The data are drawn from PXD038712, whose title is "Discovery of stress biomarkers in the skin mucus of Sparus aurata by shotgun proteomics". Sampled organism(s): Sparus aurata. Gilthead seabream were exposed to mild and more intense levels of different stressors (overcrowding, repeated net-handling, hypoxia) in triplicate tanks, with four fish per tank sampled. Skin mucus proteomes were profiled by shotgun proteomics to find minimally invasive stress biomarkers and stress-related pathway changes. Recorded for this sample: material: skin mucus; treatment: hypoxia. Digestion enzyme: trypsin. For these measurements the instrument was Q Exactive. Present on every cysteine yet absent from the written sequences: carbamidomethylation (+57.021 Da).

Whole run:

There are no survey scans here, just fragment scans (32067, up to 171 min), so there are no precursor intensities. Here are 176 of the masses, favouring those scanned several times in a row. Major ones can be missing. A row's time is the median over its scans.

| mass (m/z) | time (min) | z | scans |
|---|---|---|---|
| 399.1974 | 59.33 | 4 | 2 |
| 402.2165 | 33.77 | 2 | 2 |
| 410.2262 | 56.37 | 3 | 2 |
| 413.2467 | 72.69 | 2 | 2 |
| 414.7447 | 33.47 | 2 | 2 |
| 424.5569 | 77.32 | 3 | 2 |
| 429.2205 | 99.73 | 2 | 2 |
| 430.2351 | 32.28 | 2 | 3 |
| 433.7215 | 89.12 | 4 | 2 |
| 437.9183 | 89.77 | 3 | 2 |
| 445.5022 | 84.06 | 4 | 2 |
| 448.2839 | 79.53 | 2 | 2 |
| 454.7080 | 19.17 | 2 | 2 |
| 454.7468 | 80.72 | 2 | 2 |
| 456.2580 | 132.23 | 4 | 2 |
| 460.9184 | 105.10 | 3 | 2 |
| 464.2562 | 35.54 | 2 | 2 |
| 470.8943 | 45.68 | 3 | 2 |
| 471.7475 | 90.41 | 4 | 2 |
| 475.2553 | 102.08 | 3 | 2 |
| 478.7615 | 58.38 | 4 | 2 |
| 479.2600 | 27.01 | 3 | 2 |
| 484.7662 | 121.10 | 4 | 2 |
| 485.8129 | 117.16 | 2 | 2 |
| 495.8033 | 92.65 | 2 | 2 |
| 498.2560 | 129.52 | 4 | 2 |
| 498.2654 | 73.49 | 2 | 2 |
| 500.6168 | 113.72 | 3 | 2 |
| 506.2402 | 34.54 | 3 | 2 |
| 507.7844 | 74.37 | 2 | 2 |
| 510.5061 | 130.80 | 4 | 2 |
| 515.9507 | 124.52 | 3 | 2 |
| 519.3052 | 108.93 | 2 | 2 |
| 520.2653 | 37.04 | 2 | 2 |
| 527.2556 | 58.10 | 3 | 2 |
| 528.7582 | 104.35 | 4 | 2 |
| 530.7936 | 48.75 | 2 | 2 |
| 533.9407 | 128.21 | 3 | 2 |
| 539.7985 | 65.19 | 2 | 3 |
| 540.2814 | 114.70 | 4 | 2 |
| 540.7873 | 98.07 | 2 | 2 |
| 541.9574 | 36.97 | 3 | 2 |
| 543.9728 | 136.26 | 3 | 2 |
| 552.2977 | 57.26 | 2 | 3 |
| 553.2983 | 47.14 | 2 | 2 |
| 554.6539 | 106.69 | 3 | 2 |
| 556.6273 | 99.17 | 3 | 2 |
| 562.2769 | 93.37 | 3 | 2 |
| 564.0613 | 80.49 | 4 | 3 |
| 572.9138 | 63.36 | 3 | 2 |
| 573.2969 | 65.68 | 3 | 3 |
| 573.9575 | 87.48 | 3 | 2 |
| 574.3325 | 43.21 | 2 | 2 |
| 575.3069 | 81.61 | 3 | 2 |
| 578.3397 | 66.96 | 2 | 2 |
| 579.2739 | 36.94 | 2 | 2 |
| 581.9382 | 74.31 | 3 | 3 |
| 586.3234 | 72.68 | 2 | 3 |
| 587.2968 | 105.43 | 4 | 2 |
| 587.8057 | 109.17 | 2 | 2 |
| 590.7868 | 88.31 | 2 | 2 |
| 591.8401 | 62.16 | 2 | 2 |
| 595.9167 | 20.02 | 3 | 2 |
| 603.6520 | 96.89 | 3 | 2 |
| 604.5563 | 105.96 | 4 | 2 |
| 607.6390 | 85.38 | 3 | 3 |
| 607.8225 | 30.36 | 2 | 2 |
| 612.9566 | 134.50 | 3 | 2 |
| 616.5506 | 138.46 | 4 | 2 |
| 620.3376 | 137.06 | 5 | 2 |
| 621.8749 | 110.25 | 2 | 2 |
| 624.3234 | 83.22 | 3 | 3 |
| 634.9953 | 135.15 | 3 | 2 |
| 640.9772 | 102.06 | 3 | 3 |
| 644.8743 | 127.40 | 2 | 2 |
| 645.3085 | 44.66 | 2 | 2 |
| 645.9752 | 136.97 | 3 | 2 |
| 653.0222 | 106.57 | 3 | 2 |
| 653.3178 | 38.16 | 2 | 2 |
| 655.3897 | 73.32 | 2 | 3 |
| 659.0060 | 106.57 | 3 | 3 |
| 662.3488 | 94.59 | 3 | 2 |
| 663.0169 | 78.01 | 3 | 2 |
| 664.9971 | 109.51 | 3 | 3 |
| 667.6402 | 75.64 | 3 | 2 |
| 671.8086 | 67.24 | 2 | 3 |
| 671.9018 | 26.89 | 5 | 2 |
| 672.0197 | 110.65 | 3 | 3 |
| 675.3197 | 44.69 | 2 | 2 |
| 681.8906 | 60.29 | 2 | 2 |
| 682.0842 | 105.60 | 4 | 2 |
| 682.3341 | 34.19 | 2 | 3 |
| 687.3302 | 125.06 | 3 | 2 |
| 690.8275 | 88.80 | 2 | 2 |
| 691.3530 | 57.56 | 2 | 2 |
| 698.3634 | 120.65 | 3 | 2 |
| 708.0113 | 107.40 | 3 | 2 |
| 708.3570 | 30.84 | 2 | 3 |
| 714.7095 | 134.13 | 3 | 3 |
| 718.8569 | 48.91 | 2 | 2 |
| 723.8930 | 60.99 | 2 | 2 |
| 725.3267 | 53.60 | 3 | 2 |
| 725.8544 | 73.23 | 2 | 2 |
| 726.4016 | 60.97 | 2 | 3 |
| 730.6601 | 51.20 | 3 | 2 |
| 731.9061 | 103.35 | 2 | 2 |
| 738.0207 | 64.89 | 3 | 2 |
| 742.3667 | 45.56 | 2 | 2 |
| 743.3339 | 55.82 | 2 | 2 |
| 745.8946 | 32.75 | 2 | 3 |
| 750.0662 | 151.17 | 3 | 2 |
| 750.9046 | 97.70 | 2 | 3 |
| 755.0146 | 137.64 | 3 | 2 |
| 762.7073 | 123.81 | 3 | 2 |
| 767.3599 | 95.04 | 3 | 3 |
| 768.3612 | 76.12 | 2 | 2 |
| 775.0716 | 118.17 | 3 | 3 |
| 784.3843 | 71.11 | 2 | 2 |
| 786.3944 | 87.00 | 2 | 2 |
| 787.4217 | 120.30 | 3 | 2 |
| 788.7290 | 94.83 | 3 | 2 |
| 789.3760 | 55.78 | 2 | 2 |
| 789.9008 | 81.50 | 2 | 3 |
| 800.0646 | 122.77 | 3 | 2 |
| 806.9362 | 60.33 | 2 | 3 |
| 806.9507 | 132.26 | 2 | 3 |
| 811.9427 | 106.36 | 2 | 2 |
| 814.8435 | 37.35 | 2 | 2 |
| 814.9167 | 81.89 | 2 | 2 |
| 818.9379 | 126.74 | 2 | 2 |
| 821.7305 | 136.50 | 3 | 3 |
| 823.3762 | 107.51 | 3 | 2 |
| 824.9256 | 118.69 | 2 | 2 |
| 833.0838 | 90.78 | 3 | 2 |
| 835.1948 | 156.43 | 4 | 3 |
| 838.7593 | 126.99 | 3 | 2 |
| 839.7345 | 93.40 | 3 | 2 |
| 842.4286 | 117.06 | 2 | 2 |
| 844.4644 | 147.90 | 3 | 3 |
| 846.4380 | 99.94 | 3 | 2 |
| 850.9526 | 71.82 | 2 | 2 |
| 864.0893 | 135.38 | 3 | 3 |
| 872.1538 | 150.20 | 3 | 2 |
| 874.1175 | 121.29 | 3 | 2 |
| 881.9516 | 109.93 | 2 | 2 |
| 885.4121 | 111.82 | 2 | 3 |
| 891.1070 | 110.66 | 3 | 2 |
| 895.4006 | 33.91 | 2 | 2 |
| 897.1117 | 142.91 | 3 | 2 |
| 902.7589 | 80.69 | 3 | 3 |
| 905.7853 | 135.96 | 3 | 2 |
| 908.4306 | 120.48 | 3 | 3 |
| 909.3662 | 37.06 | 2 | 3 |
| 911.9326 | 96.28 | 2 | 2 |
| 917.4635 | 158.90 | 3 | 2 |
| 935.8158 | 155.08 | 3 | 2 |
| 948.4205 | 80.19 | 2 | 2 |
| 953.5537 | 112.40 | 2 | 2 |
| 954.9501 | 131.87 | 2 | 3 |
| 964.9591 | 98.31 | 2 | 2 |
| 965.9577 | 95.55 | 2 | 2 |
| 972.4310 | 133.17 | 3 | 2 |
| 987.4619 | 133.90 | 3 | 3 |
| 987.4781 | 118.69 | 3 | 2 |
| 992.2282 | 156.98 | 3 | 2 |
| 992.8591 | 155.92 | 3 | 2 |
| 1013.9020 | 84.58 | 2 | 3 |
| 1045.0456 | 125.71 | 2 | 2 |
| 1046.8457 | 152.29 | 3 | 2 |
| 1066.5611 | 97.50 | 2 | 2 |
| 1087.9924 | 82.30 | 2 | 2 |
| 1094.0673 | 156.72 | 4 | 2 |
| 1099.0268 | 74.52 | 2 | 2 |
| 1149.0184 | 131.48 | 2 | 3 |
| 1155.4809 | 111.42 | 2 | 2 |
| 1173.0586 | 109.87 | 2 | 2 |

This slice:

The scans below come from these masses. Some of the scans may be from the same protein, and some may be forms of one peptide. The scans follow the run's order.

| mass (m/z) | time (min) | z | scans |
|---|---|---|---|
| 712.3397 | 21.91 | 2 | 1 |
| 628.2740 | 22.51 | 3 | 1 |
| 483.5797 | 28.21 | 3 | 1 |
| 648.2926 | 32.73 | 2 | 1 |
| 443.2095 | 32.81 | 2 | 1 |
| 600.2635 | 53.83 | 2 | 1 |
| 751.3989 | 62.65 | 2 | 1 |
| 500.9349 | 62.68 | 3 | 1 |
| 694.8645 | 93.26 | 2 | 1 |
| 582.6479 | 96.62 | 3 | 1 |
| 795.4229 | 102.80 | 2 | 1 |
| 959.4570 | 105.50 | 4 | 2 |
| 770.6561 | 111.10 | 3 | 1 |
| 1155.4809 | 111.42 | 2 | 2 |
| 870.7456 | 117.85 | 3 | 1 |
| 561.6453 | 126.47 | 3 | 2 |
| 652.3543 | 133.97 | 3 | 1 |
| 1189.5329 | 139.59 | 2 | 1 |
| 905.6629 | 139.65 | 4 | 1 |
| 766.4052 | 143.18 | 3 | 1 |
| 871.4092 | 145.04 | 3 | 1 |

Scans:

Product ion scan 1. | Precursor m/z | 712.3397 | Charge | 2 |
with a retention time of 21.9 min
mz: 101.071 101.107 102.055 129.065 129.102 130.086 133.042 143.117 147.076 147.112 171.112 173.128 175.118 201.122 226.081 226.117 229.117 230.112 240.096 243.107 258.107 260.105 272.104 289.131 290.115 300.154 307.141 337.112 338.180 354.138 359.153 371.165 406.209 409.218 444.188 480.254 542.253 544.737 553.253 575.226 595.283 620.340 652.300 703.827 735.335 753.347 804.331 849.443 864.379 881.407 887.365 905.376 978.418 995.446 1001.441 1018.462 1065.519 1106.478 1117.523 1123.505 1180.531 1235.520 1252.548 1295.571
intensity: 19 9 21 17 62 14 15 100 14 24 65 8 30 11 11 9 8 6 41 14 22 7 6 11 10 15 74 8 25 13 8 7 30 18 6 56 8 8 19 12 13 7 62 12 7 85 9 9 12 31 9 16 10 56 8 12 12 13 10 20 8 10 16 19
Annotation: y1 147.112, y2 307.141, y3 406.209, y5 620.340, y7 849.443, y9 1065.519, y11 1295.571, b3 359.153, b5 575.226, b7 804.331, b8 905.376, b9 1018.462, b10 1117.523, y1-18 129.102, y1-17 130.086, y2-18 289.131, y2-17 290.115, b2-18 226.117, b8-18 887.365, b8-18^2 444.188, b9-17 1001.441, a1 101.107, prec-17^2 703.827, imm(Q) 101.071, imm(C(cam)) 133.042
Assignment: KDDTDTQTIVCK - 99%
From: ATP-binding cassette sub-family E member 1 (ABCE1, A0A671TQV9)

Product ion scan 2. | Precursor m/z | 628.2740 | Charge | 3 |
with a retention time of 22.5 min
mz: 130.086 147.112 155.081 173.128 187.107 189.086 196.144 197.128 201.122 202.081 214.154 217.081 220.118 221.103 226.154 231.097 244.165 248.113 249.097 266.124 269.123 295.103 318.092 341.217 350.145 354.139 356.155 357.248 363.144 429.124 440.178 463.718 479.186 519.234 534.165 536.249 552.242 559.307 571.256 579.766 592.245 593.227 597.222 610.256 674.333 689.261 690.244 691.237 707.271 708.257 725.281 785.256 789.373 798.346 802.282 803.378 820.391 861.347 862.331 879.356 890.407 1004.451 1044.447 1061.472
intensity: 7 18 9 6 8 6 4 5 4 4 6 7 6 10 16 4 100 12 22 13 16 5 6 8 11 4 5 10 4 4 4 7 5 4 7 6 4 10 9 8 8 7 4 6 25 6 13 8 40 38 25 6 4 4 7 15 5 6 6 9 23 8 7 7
Annotation: y1 147.112, y2 244.165, y3 357.248, y5 559.307, y6 674.333, y7 803.378, y8 890.407, y9 1004.451, y10 1061.472, y11^2 579.766, b2 266.124, b5 610.256, b6 725.281, b6^2 363.144, b8 879.356, b8^2 440.178, y1-17 130.086, y2-18 226.154, y10-17 1044.447, y11-17^2 571.256, b2-18 248.113, b2-17 249.097, b3-17 350.145, b4-17 479.186, b5-18 592.245, b5-17 593.227, b6-18 707.271, b6-17 708.257, b6-18^2 354.139, b8-18 861.347, b8-17 862.331, int PG 155.081, int SE-28 189.086, int NS 202.081, int SE 217.081, int TE 231.097, int PGN 269.123, int DSD 318.092, int PGNS 356.155
Assignment: QHTENDPGNSEDSDIPK - 99%
From: Thioredoxin-like 1 (TXNL1, A0A671V7N9)

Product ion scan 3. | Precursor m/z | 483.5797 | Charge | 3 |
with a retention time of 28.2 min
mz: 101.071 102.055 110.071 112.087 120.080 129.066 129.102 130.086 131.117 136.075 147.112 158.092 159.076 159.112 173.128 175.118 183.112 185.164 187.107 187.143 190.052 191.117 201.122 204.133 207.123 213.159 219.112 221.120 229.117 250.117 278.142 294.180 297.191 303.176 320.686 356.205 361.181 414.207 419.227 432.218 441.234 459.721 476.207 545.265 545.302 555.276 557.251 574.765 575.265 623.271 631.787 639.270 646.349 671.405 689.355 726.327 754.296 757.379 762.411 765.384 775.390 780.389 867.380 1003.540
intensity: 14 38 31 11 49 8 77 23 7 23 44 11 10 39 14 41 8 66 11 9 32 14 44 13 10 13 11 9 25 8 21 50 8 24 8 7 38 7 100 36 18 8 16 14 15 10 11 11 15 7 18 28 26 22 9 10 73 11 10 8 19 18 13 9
Annotation: y1 175.118, y2 303.176, y3 432.218, y4 545.302, y5 646.349, y6 775.390, b5 575.265, y1-17 158.092, y3-18 414.207, y6-18 757.379, b5-18 557.251, imm(Q) 101.071, imm(E) 102.055, imm(R-17) 112.087
Assignment: SKEETVETLEQR - 99%
From: Golgin B1 (golgb1, A0A671VXN4)

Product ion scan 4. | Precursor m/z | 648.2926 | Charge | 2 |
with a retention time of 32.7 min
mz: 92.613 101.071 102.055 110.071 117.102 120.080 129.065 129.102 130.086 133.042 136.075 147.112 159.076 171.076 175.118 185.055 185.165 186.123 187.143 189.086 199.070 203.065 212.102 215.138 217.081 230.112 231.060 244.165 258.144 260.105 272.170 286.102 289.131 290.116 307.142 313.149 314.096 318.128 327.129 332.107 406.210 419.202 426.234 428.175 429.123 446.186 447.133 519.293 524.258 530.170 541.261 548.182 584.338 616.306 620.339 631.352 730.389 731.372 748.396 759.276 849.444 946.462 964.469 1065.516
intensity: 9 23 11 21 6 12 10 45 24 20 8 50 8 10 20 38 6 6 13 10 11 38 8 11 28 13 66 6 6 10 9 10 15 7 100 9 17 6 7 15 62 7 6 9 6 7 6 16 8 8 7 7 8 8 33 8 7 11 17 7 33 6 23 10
Relative to scan 1, this peptide measures about 128.09 Da lighter. Shared peaks include that scan's y1, y2, y3, y5, y7 and y9. Moved by the same mass: that scan's b3 to 231.060 (b2 here), b5 to 447.133 (b4 here).
Annotation: y1 147.112, y2 307.142, y3 406.210, y4 519.293, y5 620.339, y6 748.396, y7 849.444, y8 964.469, y9 1065.516, b2 231.060, b3 332.107, b4 447.133, b5 548.182, y1-18 129.102, y1-17 130.086, y2-18 289.131, y2-17 290.116, y6-18 730.389, y6-17 731.372, y8-18 946.462, y9-18^2 524.258, b3-18 314.096, b4-18 429.123, b5-18 530.170, b7-18 759.276, a2 203.065, int TI-28 187.143, int DT-28 189.086, int DT-18 199.070, int TQ-18 212.102, int TI 215.138, int DT 217.081, int TQ 230.112, int VC 260.105, int TDT 318.128, int TDTQ 446.186, imm(Q) 101.071, imm(C(cam)) 133.042
Assignment: DDTDTQTIVCK - 99%
From: ATP-binding cassette sub-family E member 1 (ABCE1, A0A671TQV9)

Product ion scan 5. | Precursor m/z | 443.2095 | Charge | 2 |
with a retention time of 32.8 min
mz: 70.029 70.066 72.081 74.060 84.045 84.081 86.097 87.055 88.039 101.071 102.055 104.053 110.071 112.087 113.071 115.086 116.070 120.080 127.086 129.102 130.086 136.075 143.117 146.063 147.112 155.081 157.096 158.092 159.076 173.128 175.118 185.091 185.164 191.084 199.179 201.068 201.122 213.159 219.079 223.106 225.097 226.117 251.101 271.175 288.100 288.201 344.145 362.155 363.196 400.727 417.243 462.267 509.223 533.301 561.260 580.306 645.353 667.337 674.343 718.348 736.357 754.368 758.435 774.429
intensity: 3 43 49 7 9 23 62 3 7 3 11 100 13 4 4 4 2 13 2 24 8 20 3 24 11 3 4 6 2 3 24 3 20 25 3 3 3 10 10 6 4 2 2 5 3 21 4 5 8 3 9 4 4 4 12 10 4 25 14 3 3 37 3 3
Annotation: y1 175.118, y2 288.201, y3 417.243, y4 580.306, y5 667.337, y6 754.368, b2 219.079, y1-17 158.092, y2-17 271.175, y6-18 736.357, b2-18 201.068, b3-18 288.100, a2 191.084, int SY-28 223.106, int SY 251.101, imm(E-18) 84.045, imm(L/I) 86.097, imm(E) 102.055, imm(M) 104.053, imm(R-17) 112.087, imm(Y) 136.075
Assignment: MSSYELR - 99%
From: Calpain 9 (CAPN9, A0A671TLG5)
Likely co-fragmented peptide: SHHFPGEAVSTR, charge 3, m/z 442.22; its peaks: b2 225.097, b3 362.155, y3 363.196, y4 462.267, b4 509.223, y5 533.301

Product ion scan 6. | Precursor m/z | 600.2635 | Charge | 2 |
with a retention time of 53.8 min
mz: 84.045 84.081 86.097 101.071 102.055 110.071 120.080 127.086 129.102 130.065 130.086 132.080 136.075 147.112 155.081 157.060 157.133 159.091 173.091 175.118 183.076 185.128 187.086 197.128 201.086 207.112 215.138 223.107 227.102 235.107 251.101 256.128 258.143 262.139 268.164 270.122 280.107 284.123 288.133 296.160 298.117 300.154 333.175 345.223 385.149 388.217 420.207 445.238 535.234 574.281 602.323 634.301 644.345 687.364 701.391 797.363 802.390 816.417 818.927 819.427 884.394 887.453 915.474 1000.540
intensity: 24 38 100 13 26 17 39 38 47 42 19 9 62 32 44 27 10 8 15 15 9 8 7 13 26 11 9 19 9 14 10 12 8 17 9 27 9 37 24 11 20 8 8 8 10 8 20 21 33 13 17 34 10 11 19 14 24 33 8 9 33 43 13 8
Annotation: y1 147.112, y2 262.139, y3 333.175, y4 420.207, y5 535.234, y6 634.301, y7 797.363, y8 884.394, y1-18 129.102, y1-17 130.086, b2-18 298.117, b3-18 385.149, a1 102.055, a2 288.133, imm(E-18) 84.045, imm(K-17) 84.081, imm(Y) 136.075, imm(W) 159.091
Assignment: EWSYVDSADK - 99%
From: Calpain 9 (CAPN9, A0A671TLG5)
Likely co-fragmented peptide: GPEIDIEGPSGK, charge 2, m/z 599.80; its peaks: b2 155.081, b3 284.123, y4 388.217, y5 445.238, y6 574.281, y7 687.364, y8 802.390, y9 915.474

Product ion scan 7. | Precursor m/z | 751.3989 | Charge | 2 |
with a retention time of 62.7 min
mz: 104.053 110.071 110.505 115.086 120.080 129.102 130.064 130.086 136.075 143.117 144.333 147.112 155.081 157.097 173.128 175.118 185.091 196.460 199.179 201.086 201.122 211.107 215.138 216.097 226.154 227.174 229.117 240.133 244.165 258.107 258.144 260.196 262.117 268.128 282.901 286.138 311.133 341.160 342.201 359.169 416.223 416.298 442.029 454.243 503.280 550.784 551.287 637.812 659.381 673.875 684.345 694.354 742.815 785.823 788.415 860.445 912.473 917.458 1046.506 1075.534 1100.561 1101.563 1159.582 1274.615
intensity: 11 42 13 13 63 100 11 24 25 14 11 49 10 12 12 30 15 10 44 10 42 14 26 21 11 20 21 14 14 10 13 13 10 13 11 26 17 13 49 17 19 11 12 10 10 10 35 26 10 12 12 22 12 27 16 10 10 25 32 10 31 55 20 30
Annotation: y1 147.112, y2 260.196, y3 416.298, y5 659.381, y6 788.415, y7 917.458, y8 1046.506, y9 1159.582, y10 1274.615, y10^2 637.812, y11^2 694.354, b2 227.174, b3 342.201, y1-18 129.102, y1-17 130.086, a2 199.179
Assignment: ILDLEEENERLK with an M+1 precursor - 99%
From: Golgin B1 (golgb1, A0A671VXN4)

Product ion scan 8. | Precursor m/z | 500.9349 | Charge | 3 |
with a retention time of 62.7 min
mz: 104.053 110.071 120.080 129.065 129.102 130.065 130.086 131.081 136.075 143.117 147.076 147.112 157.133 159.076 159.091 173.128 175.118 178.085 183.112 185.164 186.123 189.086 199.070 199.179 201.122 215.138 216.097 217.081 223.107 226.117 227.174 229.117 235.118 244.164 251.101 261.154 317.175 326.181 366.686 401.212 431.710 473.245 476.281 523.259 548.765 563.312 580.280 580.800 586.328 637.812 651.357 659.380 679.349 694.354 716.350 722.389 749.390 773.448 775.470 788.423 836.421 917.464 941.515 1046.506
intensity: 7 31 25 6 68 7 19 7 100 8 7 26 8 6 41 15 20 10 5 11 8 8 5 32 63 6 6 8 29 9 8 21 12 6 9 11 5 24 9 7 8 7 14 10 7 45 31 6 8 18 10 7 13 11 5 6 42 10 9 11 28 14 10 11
Annotation: y1 147.112, y5 659.380, y6 788.423, y7 917.464, y8 1046.506, y10^2 637.812, y11^2 694.354, b2 227.174, y1-18 129.102, y1-17 130.086, a2 199.179
Assignment: ILDLEEENERLK - 90%
From: Golgin B1 (golgb1, A0A671VXN4)

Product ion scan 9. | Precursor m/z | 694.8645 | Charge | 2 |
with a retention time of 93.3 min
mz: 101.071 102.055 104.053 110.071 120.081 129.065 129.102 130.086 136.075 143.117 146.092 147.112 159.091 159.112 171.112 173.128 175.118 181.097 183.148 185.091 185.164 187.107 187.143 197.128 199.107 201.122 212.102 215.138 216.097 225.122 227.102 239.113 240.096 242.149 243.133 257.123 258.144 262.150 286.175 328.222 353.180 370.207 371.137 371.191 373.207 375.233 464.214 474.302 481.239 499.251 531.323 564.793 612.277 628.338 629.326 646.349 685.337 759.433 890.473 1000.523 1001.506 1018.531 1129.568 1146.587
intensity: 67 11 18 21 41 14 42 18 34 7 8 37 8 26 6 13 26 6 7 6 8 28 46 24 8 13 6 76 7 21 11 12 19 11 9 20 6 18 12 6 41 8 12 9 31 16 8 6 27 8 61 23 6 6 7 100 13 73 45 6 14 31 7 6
Annotation: y1 175.118, y2 262.150, y3 375.233, y4 474.302, y5 531.323, y6 646.349, y7 759.433, y8 890.473, y9 1018.531, y10 1146.587, b2 243.133, b3 371.191, b4 499.251, y6-18 628.338, y6-17 629.326, y9-18 1000.523, y9-17 1001.506, y10-17 1129.568, y10-18^2 564.793, b2-18 225.122, b3-18 353.180, b4-18 481.239, b5-18 612.277, a1 102.055, a2 215.138, int LS-28 173.128, int LS 201.122, int LQ 242.149, int QQ 257.123, int LQQ 370.207, imm(Q) 101.071, imm(M) 104.053
Assignment: ELQQMLN(+0.98)GVLSR - 99%
From: Calpain 9 (CAPN9, A0A671TLG5)

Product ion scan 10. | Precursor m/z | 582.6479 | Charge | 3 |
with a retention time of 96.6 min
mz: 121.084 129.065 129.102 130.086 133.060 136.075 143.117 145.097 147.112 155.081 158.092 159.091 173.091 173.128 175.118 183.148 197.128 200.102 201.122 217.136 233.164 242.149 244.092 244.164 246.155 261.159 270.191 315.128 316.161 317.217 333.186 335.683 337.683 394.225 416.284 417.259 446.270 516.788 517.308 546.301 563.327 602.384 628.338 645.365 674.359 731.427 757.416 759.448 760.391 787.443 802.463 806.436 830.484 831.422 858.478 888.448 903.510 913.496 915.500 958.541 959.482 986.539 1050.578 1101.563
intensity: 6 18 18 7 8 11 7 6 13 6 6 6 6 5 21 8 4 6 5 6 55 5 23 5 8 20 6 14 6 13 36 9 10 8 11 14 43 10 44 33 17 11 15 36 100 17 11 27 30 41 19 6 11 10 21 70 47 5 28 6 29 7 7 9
Annotation: y1 175.118, y2 246.155, y3 333.186, y4 446.270, y5 517.308, y6 645.365, y7 760.391, y8 831.422, y9 888.448, y10 959.482, b2 270.191, b3 417.259, b4 546.301, b5 674.359, b5^2 337.683, b6 787.443, b6^2 394.225, b7 858.478, b8 915.500, b9 986.539, b10 1101.563, y1-17 158.092, y3-17 316.161, y6-17 628.338, a6 759.448, a7 830.484, a9 958.541, int AG 129.065, int IS-28 173.128, int QA 200.102, int IS 201.122, int QL 242.149, int DQ 244.092, int ADQ 315.128
Assignment: RLFEQLAGADQAISAR - 99%
From: Calpain 9 (CAPN9, A0A671TLG5)
Likely co-fragmented peptide: LFTAESVVGLK, charge 2, m/z 582.34; its peaks: y1 147.112, b2 261.159, y3 317.217, y4 416.284, y6 602.384, y7 731.427, y8 802.463, y9 903.510, y10 1050.578

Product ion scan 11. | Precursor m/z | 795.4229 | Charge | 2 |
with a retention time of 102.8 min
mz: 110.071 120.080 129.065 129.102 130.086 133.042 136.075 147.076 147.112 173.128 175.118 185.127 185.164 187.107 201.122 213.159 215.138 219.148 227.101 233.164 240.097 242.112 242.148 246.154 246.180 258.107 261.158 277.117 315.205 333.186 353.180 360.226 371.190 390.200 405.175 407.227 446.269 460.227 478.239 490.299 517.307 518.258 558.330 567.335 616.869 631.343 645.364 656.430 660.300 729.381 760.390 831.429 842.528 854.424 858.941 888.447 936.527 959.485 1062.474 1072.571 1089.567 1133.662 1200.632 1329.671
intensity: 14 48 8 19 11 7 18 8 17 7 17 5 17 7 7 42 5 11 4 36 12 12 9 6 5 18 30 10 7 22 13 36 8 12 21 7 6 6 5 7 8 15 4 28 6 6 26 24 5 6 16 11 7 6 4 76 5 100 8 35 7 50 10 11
Compared with scan 10, this peptide measures about 156.09 Da lighter. Shared peaks include that scan's y3, y4, y5, y6, y7, y8, y9 and y10. Shifted by that mass: scan 10's b4 to 390.200 (b3 here), b5 to 518.258 (b4 here), b6 to 631.343 (b5 here).
Annotation: y1 175.118, y2 246.154, y3 333.186, y4 446.269, y5 517.307, y6 645.364, y7 760.390, y8 831.429, y9 888.447, y10 959.485, y11 1072.571, y12 1200.632, y13 1329.671, b2 261.158, b3 390.200, b4 518.258, b5 631.343, a2 233.164, int AG 129.065, int IS-28 173.128, int LA 185.127, int IS 201.122, int EQ-18 240.097, int QL 242.148, int EQ 258.107, int FE 277.117, int EQL-18 353.180, int EQL 371.190, int FEQ 405.175, imm(F) 120.080
Assignment: LFEQLAGADQAISAR - 90%
From: Calpain 9 (CAPN9, A0A671TLG5)

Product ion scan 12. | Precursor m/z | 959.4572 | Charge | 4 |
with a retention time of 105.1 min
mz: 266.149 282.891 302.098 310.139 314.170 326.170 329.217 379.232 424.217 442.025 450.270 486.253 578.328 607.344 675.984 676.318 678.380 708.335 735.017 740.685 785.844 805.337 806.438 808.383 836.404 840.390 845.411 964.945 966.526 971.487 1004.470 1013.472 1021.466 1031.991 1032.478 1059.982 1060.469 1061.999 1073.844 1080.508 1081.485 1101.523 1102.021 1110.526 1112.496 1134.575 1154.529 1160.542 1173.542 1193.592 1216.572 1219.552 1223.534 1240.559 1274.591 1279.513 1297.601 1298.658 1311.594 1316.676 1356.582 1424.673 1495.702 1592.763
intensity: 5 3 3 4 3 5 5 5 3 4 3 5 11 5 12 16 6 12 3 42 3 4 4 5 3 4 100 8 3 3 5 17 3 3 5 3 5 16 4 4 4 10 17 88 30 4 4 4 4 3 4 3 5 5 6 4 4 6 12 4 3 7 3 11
Annotation: y5^2 329.217, y13^2 808.383, y16^2 964.945, y17^2 1013.472, y17^3 675.984, y18^2 1061.999, y18^3 708.335, y19^2 1110.526, y19^3 740.685, y21^2 1216.572, b5 486.253, y17-18^2 1004.470, y19-18^2 1101.523, y19-17^2 1102.021, b10-18 971.487, int DAD 302.098, int PDP 310.139, int ALE 314.170, int DLP 326.170, y17^3+i 676.318
Assignment: ATALEMGTTIDADLPDPPPPSEPEEESEEERGLRR - 60%; anything else - 40%
From: Calpain 9 (CAPN9, A0A671TLG5), if the peptide is right

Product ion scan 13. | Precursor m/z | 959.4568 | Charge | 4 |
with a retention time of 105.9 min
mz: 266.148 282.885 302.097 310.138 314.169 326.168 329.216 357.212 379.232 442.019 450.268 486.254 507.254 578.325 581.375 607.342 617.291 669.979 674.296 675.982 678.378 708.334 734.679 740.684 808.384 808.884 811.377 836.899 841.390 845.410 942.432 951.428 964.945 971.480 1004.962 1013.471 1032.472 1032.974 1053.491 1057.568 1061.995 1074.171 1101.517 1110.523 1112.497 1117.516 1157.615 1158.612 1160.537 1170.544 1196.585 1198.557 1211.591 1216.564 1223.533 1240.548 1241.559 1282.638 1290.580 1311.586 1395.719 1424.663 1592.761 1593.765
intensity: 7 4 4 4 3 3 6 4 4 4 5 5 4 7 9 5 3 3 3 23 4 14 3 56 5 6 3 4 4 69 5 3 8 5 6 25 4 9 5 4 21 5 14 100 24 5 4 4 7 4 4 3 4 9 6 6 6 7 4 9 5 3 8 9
Annotation: y5^2 329.216, y13^2 808.384, y16^2 964.945, y17^2 1013.471, y17^3 675.982, y18^2 1061.995, y18^3 708.334, y19^2 1110.523, y19^3 740.684, y21^2 1216.564, y21^3 811.377, b4 357.212, b5 486.254, b6 617.291, b13 1290.580, y17-17^2 1004.962, y18-17^2 1053.491, y19-18^2 1101.517, b10-18 971.480, int DAD 302.097, int PDP 310.138, int ALE 314.169, int DLP 326.168, y13^2+i 808.884
Assignment: ATALEMGTTIDADLPDPPPPSEPEEESEEERGLRR - 90%
From: Calpain 9 (CAPN9, A0A671TLG5)

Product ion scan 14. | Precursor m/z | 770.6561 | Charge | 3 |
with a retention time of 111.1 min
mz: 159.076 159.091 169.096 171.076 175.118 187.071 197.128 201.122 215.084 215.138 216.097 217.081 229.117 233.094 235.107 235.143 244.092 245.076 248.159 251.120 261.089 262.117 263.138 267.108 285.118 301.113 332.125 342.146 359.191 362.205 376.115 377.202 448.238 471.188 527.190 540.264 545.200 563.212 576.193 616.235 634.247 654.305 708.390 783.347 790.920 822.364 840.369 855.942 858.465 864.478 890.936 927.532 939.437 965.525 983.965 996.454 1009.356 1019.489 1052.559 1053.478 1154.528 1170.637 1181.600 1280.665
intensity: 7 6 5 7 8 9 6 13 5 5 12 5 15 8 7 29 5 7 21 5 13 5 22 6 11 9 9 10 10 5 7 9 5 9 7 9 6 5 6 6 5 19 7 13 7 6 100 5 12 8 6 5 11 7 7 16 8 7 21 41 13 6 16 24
Annotation: y2 248.159, y3 377.202, y4 540.264, y5 654.305, y6 783.347, y7 840.369, y8 939.437, y9 996.454, y10 1053.478, y11 1154.528, b6 563.212, b7 634.247, b10 1009.356, y3-18 359.191, y7-18 822.364, b4-18 285.118, b6-18 545.200, b7-18 616.235, int TG 159.076, int GE 187.071, int TM-18 215.084, int TGG 216.097, int ED-28 217.081, int TM 233.094, int EN 244.092, int ED 245.076, int ME 261.089, int GEN 301.113, int MEA 332.125, int MED 376.115
Assignment: GGSTMEAMEDFTGGVGENYETK - 99%
From: Calpain 9 (CAPN9, A0A671TLG5)

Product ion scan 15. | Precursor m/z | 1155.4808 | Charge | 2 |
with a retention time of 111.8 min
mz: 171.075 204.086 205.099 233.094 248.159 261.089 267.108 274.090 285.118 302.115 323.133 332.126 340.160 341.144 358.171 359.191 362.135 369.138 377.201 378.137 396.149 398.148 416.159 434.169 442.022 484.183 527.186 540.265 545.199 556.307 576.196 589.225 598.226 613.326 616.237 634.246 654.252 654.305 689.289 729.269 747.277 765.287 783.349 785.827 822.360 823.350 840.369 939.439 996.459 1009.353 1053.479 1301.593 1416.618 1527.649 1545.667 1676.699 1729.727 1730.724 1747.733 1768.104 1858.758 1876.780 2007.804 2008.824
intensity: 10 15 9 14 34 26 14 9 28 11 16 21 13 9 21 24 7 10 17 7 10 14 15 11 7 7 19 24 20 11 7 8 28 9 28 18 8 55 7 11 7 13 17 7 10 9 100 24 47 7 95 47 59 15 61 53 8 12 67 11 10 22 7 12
The same neutral mass as scan 14, in a different charge state. The peaks in common include that scan's y3, y4, y5, y6, y7, y8, y9 and y10.
Annotation: y2 248.159, y3 377.201, y4 540.265, y5 654.305, y6 783.349, y7 840.369, y8 939.439, y9 996.459, y10 1053.479, y12 1301.593, y13 1416.618, y14 1545.667, y15 1676.699, y16 1747.733, y17 1876.780, y18 2007.804, b5 434.169, b7 634.246, b8 765.287, b10 1009.353, y3-18 359.191, y7-18 822.360, y7-17 823.350, y14-18 1527.649, y16-18 1729.727, y16-17 1730.724, y17-18 1858.758, b4-18 285.118, b5-18 416.159, b6-18 545.199, b7-18 616.237, b8-18 747.277, int TM-28 205.099, int TM 233.094, int ME 261.089, int MEA 332.126, int TME 362.135, y18+i 2008.824
Assignment: GGSTMEAMEDFTGGVGENYETK - 99%
From: Calpain 9 (CAPN9, A0A671TLG5)

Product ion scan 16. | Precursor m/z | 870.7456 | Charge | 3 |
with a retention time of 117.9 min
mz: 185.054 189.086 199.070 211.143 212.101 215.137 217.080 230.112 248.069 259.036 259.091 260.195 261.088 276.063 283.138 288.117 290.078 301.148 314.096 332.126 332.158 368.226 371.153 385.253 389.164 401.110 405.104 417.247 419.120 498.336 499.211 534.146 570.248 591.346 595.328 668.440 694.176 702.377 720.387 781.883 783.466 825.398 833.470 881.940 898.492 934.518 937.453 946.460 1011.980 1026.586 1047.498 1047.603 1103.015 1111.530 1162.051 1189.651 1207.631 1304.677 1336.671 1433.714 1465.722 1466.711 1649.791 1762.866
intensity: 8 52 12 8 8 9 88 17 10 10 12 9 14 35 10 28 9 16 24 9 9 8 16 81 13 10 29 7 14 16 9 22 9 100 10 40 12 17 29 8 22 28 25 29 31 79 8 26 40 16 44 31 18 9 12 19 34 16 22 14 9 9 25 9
Annotation: y3 385.253, y4 498.336, y6 668.440, y7 783.466, y8 898.492, y9 1026.586, y10 1189.651, y10^2 595.328, y11 1304.677, y12 1433.714, y13^2 781.883, y14 1649.791, y14^2 825.398, y15 1762.866, y15^2 881.940, y16^2 946.460, y17^2 1011.980, y18^2 1047.498, y19^2 1111.530, y20^2 1162.051, b2 217.080, b3 288.117, b4 389.164, y3-17 368.226, y16-18^2 937.453, y19-17^2 1103.015, b2-18 199.070, b4-18 371.153, b5-18 499.211, b6-18 570.248, a2 189.086, int IP 211.143, int TQ-18 212.101, int TQ 230.112, int EE 259.091, int ME 261.088, int ATQ-18 283.138, int ATQ 301.148, int AME 332.126
Assignment: SEATQAMELSEEDYKDDGLIPLR - 99%
From: Thioredoxin-like 1 (TXNL1, A0A671V7N9)
Likely co-fragmented peptide: DCEECITLEPSFIK, charge 2, m/z 870.89; its peaks: y2 260.195, b2 276.063, b3 405.104, b4 534.146, y5 591.346, b5 694.176, y6 720.387, y7 833.470, y8 934.518, y9 1047.603, y10 1207.631, y11 1336.671, y12 1465.722

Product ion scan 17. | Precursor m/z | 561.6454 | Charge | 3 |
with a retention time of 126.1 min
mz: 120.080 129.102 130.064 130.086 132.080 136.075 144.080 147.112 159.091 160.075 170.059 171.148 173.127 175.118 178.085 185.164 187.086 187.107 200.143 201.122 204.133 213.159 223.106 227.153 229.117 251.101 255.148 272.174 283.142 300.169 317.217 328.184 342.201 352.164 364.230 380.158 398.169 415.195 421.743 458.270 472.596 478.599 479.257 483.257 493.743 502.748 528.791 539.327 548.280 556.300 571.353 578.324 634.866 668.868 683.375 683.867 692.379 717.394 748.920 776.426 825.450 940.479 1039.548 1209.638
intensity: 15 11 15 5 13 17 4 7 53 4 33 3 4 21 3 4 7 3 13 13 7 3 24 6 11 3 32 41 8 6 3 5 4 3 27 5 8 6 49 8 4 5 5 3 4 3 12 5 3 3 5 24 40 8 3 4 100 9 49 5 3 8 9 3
Annotation: y1 175.118, y4 458.270, y5 571.353, y6^2 364.230, y7^2 421.743, y8^2 479.257, y9^2 528.791, y10^2 578.324, y11^2 634.866, y12^2 692.379, y13^2 748.920, b2 300.169, b3 415.195, y7-17 825.450, y8-17 940.479, y9-17 1039.548, y12-18^2 683.375, y12-17^2 683.867, a2 272.174, int IV-28 185.164, int SV 187.107, int LD-28 201.122, int IV 213.159, int LD 229.117, int DIV 328.184, int LDI 342.201, imm(W) 159.091
Assignment: WLDIVVDDRLPSVR - 99%
From: Calpain 9 (CAPN9, A0A671TLG5)

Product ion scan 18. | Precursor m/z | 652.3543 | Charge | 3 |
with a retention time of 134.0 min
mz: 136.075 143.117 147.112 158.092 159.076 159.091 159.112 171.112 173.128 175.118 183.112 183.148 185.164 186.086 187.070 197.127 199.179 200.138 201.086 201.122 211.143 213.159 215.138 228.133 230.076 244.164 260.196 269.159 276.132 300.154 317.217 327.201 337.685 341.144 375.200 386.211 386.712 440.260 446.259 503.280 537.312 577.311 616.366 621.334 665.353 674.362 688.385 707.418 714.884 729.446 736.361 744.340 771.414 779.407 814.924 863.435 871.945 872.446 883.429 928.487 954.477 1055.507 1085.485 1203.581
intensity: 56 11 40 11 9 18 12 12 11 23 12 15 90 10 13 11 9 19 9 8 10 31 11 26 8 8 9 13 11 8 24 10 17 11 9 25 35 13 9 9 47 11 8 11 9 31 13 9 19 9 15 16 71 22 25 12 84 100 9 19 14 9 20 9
Annotation: y1 147.112, y2 260.196, y3 317.217, y3^2 159.112, y4 446.259, y6 688.385, y11^2 665.353, y12^2 714.884, y13^2 779.407, y14^2 814.924, y15^2 871.945, y16^2 928.487, b2 213.159, b3 327.201, y15-17^2 863.435, a2 185.164, int AEV 300.154, y15^2+i 872.446
Assignment: VLNAEVERLQDELEGLK - 99%
From: Golgin B1 (golgb1, A0A671VXN4)

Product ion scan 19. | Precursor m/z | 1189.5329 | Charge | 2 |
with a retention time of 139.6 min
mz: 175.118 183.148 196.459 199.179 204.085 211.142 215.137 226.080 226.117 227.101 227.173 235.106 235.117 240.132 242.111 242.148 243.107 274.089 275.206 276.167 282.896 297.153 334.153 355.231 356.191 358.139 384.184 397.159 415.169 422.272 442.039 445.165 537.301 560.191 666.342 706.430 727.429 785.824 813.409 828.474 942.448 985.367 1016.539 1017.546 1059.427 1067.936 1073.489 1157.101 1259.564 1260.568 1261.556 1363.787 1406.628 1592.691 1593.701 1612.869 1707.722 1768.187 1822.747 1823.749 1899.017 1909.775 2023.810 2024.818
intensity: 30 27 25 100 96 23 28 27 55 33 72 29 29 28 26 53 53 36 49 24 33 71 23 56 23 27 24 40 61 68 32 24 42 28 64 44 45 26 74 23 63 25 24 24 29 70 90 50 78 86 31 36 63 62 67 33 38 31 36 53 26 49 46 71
Annotation: y2 275.206, y3 422.272, y4 537.301, y5 666.342, y6 813.409, y7 942.448, y8 1073.489, y9 1259.564, y10 1406.628, y12 1592.691, y13 1707.722, y14 1822.747, y15 1909.775, y16 2023.810, b2 227.173, b3 355.231, y17-17^2 1067.936, b15-18 1823.749, a2 199.179, int LQ 242.148, int QN 243.107, int FK 276.167, int FW 334.153, int LQN 356.191, int QNSD 445.165, y9+i 1260.568, y12+i 1593.701, y16+i 2024.818
Assignment: ILQNSDDGEFWMEFEDFKK - 99%
From: Calpain 9 (CAPN9, A0A671TLG5)

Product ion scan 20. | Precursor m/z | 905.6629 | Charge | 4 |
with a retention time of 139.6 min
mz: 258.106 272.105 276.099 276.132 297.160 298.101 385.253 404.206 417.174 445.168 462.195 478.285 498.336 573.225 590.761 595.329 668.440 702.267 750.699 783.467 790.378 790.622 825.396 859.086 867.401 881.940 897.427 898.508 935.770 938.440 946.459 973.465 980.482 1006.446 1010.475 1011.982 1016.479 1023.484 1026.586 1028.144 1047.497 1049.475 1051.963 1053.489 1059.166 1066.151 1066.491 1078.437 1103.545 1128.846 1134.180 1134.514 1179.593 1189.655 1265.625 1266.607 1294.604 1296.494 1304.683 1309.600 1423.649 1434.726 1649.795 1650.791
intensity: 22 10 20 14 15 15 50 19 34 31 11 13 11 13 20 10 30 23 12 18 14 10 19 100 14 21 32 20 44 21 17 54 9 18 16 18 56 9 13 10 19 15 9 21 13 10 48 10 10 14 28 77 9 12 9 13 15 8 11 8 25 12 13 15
Annotation: y3 385.253, y4 498.336, y6 668.440, y7 783.467, y9 1026.586, y10 1189.655, y10^2 595.329, y11 1304.683, y14 1649.795, y14^2 825.396, y15^2 881.940, y16^2 946.459, y17^2 1011.982, y18^2 1047.497, y28^3 1066.151, y30^3 1134.180, b3 276.099, b12 1296.494, y28^3+i 1066.491, y30^3+i 1134.514, y14+i 1650.791
Assignment: SMGFDDAERSEATQAMELSEEDYKDDGLIPLR with an M+1 precursor - 85%; anything else - 15%
From: Thioredoxin-like 1 (TXNL1, A0A671V7N9)

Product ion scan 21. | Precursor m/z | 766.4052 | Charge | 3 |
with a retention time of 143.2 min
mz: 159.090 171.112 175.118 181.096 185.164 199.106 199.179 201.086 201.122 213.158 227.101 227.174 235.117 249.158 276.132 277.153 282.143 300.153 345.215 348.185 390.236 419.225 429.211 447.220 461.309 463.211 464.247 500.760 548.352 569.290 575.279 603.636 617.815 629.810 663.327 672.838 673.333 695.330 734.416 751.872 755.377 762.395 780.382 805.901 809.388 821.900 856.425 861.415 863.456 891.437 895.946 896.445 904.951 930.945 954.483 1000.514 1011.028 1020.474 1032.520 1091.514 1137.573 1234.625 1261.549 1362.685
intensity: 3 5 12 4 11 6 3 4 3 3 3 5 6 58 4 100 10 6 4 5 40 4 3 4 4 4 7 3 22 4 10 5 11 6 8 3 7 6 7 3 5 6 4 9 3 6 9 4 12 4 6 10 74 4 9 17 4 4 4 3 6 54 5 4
Annotation: y1 175.118, y4 548.352, y6 734.416, y7 863.456, y8 1000.514, y8^2 500.760, y9 1137.573, y9^2 569.290, y10 1234.625, y10^2 617.815, y11 1362.685, y12^2 755.377, y13^2 805.901, y14^2 856.425, y15^2 904.951, y16^2 954.483, y17^2 1011.028, b2 277.153, b3 390.236, y11-18^2 672.838, y11-17^2 673.333, y15-18^2 895.946, y15-17^2 896.445, a2 249.158, int PT-28 171.112, int PT-18 181.096, int LV-28 185.164, int PT 199.106, int LL-28 199.179, int EA 201.086, int LV 213.158, int LL 227.174, int PH 235.117, int FQ 276.132, int PTT-18 282.143, int PTT 300.153, int PTTF 447.220, int PTTFQ 575.279
Assignment: YLLVPTTFQPHHEADFLIR - 99%
From: Calpain 9 (CAPN9, A0A671TLG5)

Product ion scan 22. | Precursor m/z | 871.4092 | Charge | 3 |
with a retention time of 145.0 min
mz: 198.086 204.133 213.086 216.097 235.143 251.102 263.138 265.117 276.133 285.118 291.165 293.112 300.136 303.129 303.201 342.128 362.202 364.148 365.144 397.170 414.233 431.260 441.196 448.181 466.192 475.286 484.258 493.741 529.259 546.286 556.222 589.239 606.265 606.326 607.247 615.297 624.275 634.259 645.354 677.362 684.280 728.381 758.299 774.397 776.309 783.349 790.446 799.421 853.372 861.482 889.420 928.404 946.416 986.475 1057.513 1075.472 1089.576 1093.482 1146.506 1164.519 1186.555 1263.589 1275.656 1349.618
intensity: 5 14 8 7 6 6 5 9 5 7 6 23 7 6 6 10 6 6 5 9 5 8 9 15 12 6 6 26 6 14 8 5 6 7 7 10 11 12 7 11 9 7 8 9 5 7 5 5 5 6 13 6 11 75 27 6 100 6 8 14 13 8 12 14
Annotation: y2 204.133, y3 303.201, y4 431.260, y5 546.286, y6 645.354, y7 774.397, y8 889.420, y9 986.475, y9^2 493.741, y10 1057.513, y10^2 529.259, y11 1186.555, y12 1349.618, b7 776.309, b9 946.416, b10 1093.482, b11 1164.519, b12 1263.589, y4-17 414.233, b4-18 397.170, b7-18 758.299, b9-18 928.404, b10-18 1075.472, b11-18 1146.506, int PD 213.086, int VY-28 235.143, int VY 263.138, int YE-28 265.117, int GFA 276.133, int YE 293.112, int PDE 342.128, int YEA 364.148, int PDEV 441.196, int PDEVD 556.222, int PDEVDQ 684.280
Assignment: EGLDMETIGFAVYEAPDEVDQVGK - 99%
From: Calpain 9 (CAPN9, A0A671TLG5)

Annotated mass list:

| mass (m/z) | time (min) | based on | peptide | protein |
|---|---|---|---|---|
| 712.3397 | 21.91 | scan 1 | KDDTDTQTIVCK | ABCE1 |
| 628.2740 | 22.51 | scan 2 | QHTENDPGNSEDSDIPK | TXNL1 |
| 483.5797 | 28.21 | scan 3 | SKEETVETLEQR | golgb1 |
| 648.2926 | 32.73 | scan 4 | DDTDTQTIVCK | ABCE1 |
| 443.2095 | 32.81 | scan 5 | MSSYELR | CAPN9 |
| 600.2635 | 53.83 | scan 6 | EWSYVDSADK | CAPN9 |
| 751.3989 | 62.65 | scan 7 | ILDLEEENERLK with an M+1 precursor | golgb1 |
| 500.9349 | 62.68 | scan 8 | ILDLEEENERLK | golgb1 |
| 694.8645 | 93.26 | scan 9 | ELQQMLN(+0.98)GVLSR | CAPN9 |
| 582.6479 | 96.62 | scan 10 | RLFEQLAGADQAISAR | CAPN9 |
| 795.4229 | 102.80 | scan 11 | LFEQLAGADQAISAR | CAPN9 |
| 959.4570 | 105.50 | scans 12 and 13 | ATALEMGTTIDADLPDPPPPSEPEEESEEERGLRR | CAPN9 |
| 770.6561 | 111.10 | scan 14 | GGSTMEAMEDFTGGVGENYETK | CAPN9 |
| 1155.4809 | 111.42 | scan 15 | GGSTMEAMEDFTGGVGENYETK | CAPN9 |
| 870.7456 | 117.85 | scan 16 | SEATQAMELSEEDYKDDGLIPLR | TXNL1 |
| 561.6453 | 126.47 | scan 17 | WLDIVVDDRLPSVR | CAPN9 |
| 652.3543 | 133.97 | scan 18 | VLNAEVERLQDELEGLK | golgb1 |
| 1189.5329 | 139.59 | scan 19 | ILQNSDDGEFWMEFEDFKK | CAPN9 |
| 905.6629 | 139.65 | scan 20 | SMGFDDAERSEATQAMELSEEDYKDDGLIPLR with an M+1 precursor | TXNL1 |
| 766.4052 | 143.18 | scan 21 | YLLVPTTFQPHHEADFLIR | CAPN9 |
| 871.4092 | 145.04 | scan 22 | EGLDMETIGFAVYEAPDEVDQVGK | CAPN9 |

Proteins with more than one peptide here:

- Scans 1 and 4: 2 peptides of ATP-binding cassette sub-family E member 1 (ABCE1, A0A671TQV9). These scans cover residues 264-275 of its 672 residues.
- Scans 2, 16 and 20: 3 peptides of Thioredoxin-like 1 (TXNL1, A0A671V7N9). These scans cover residues 105-121 and 203-234 of its 337 residues.
- Scans 3, 7, 8 and 18: 3 peptides of Golgin B1 (golgb1, A0A671VXN4). These scans cover residues 1100-1111, 1667-1678 and 1692-1708 of its 2993 residues.
- Scans 5, 6, 9, 10, 11, 13, 14, 15, 17, 19, 21 and 22: 11 peptides of Calpain 9 (CAPN9, A0A671TLG5). These scans cover residues 137-150, 185-206, 291-300, 303-321, 406-429, 461-479, 486-547 and 606-612 of its 685 residues. Scan 12 may belong here too.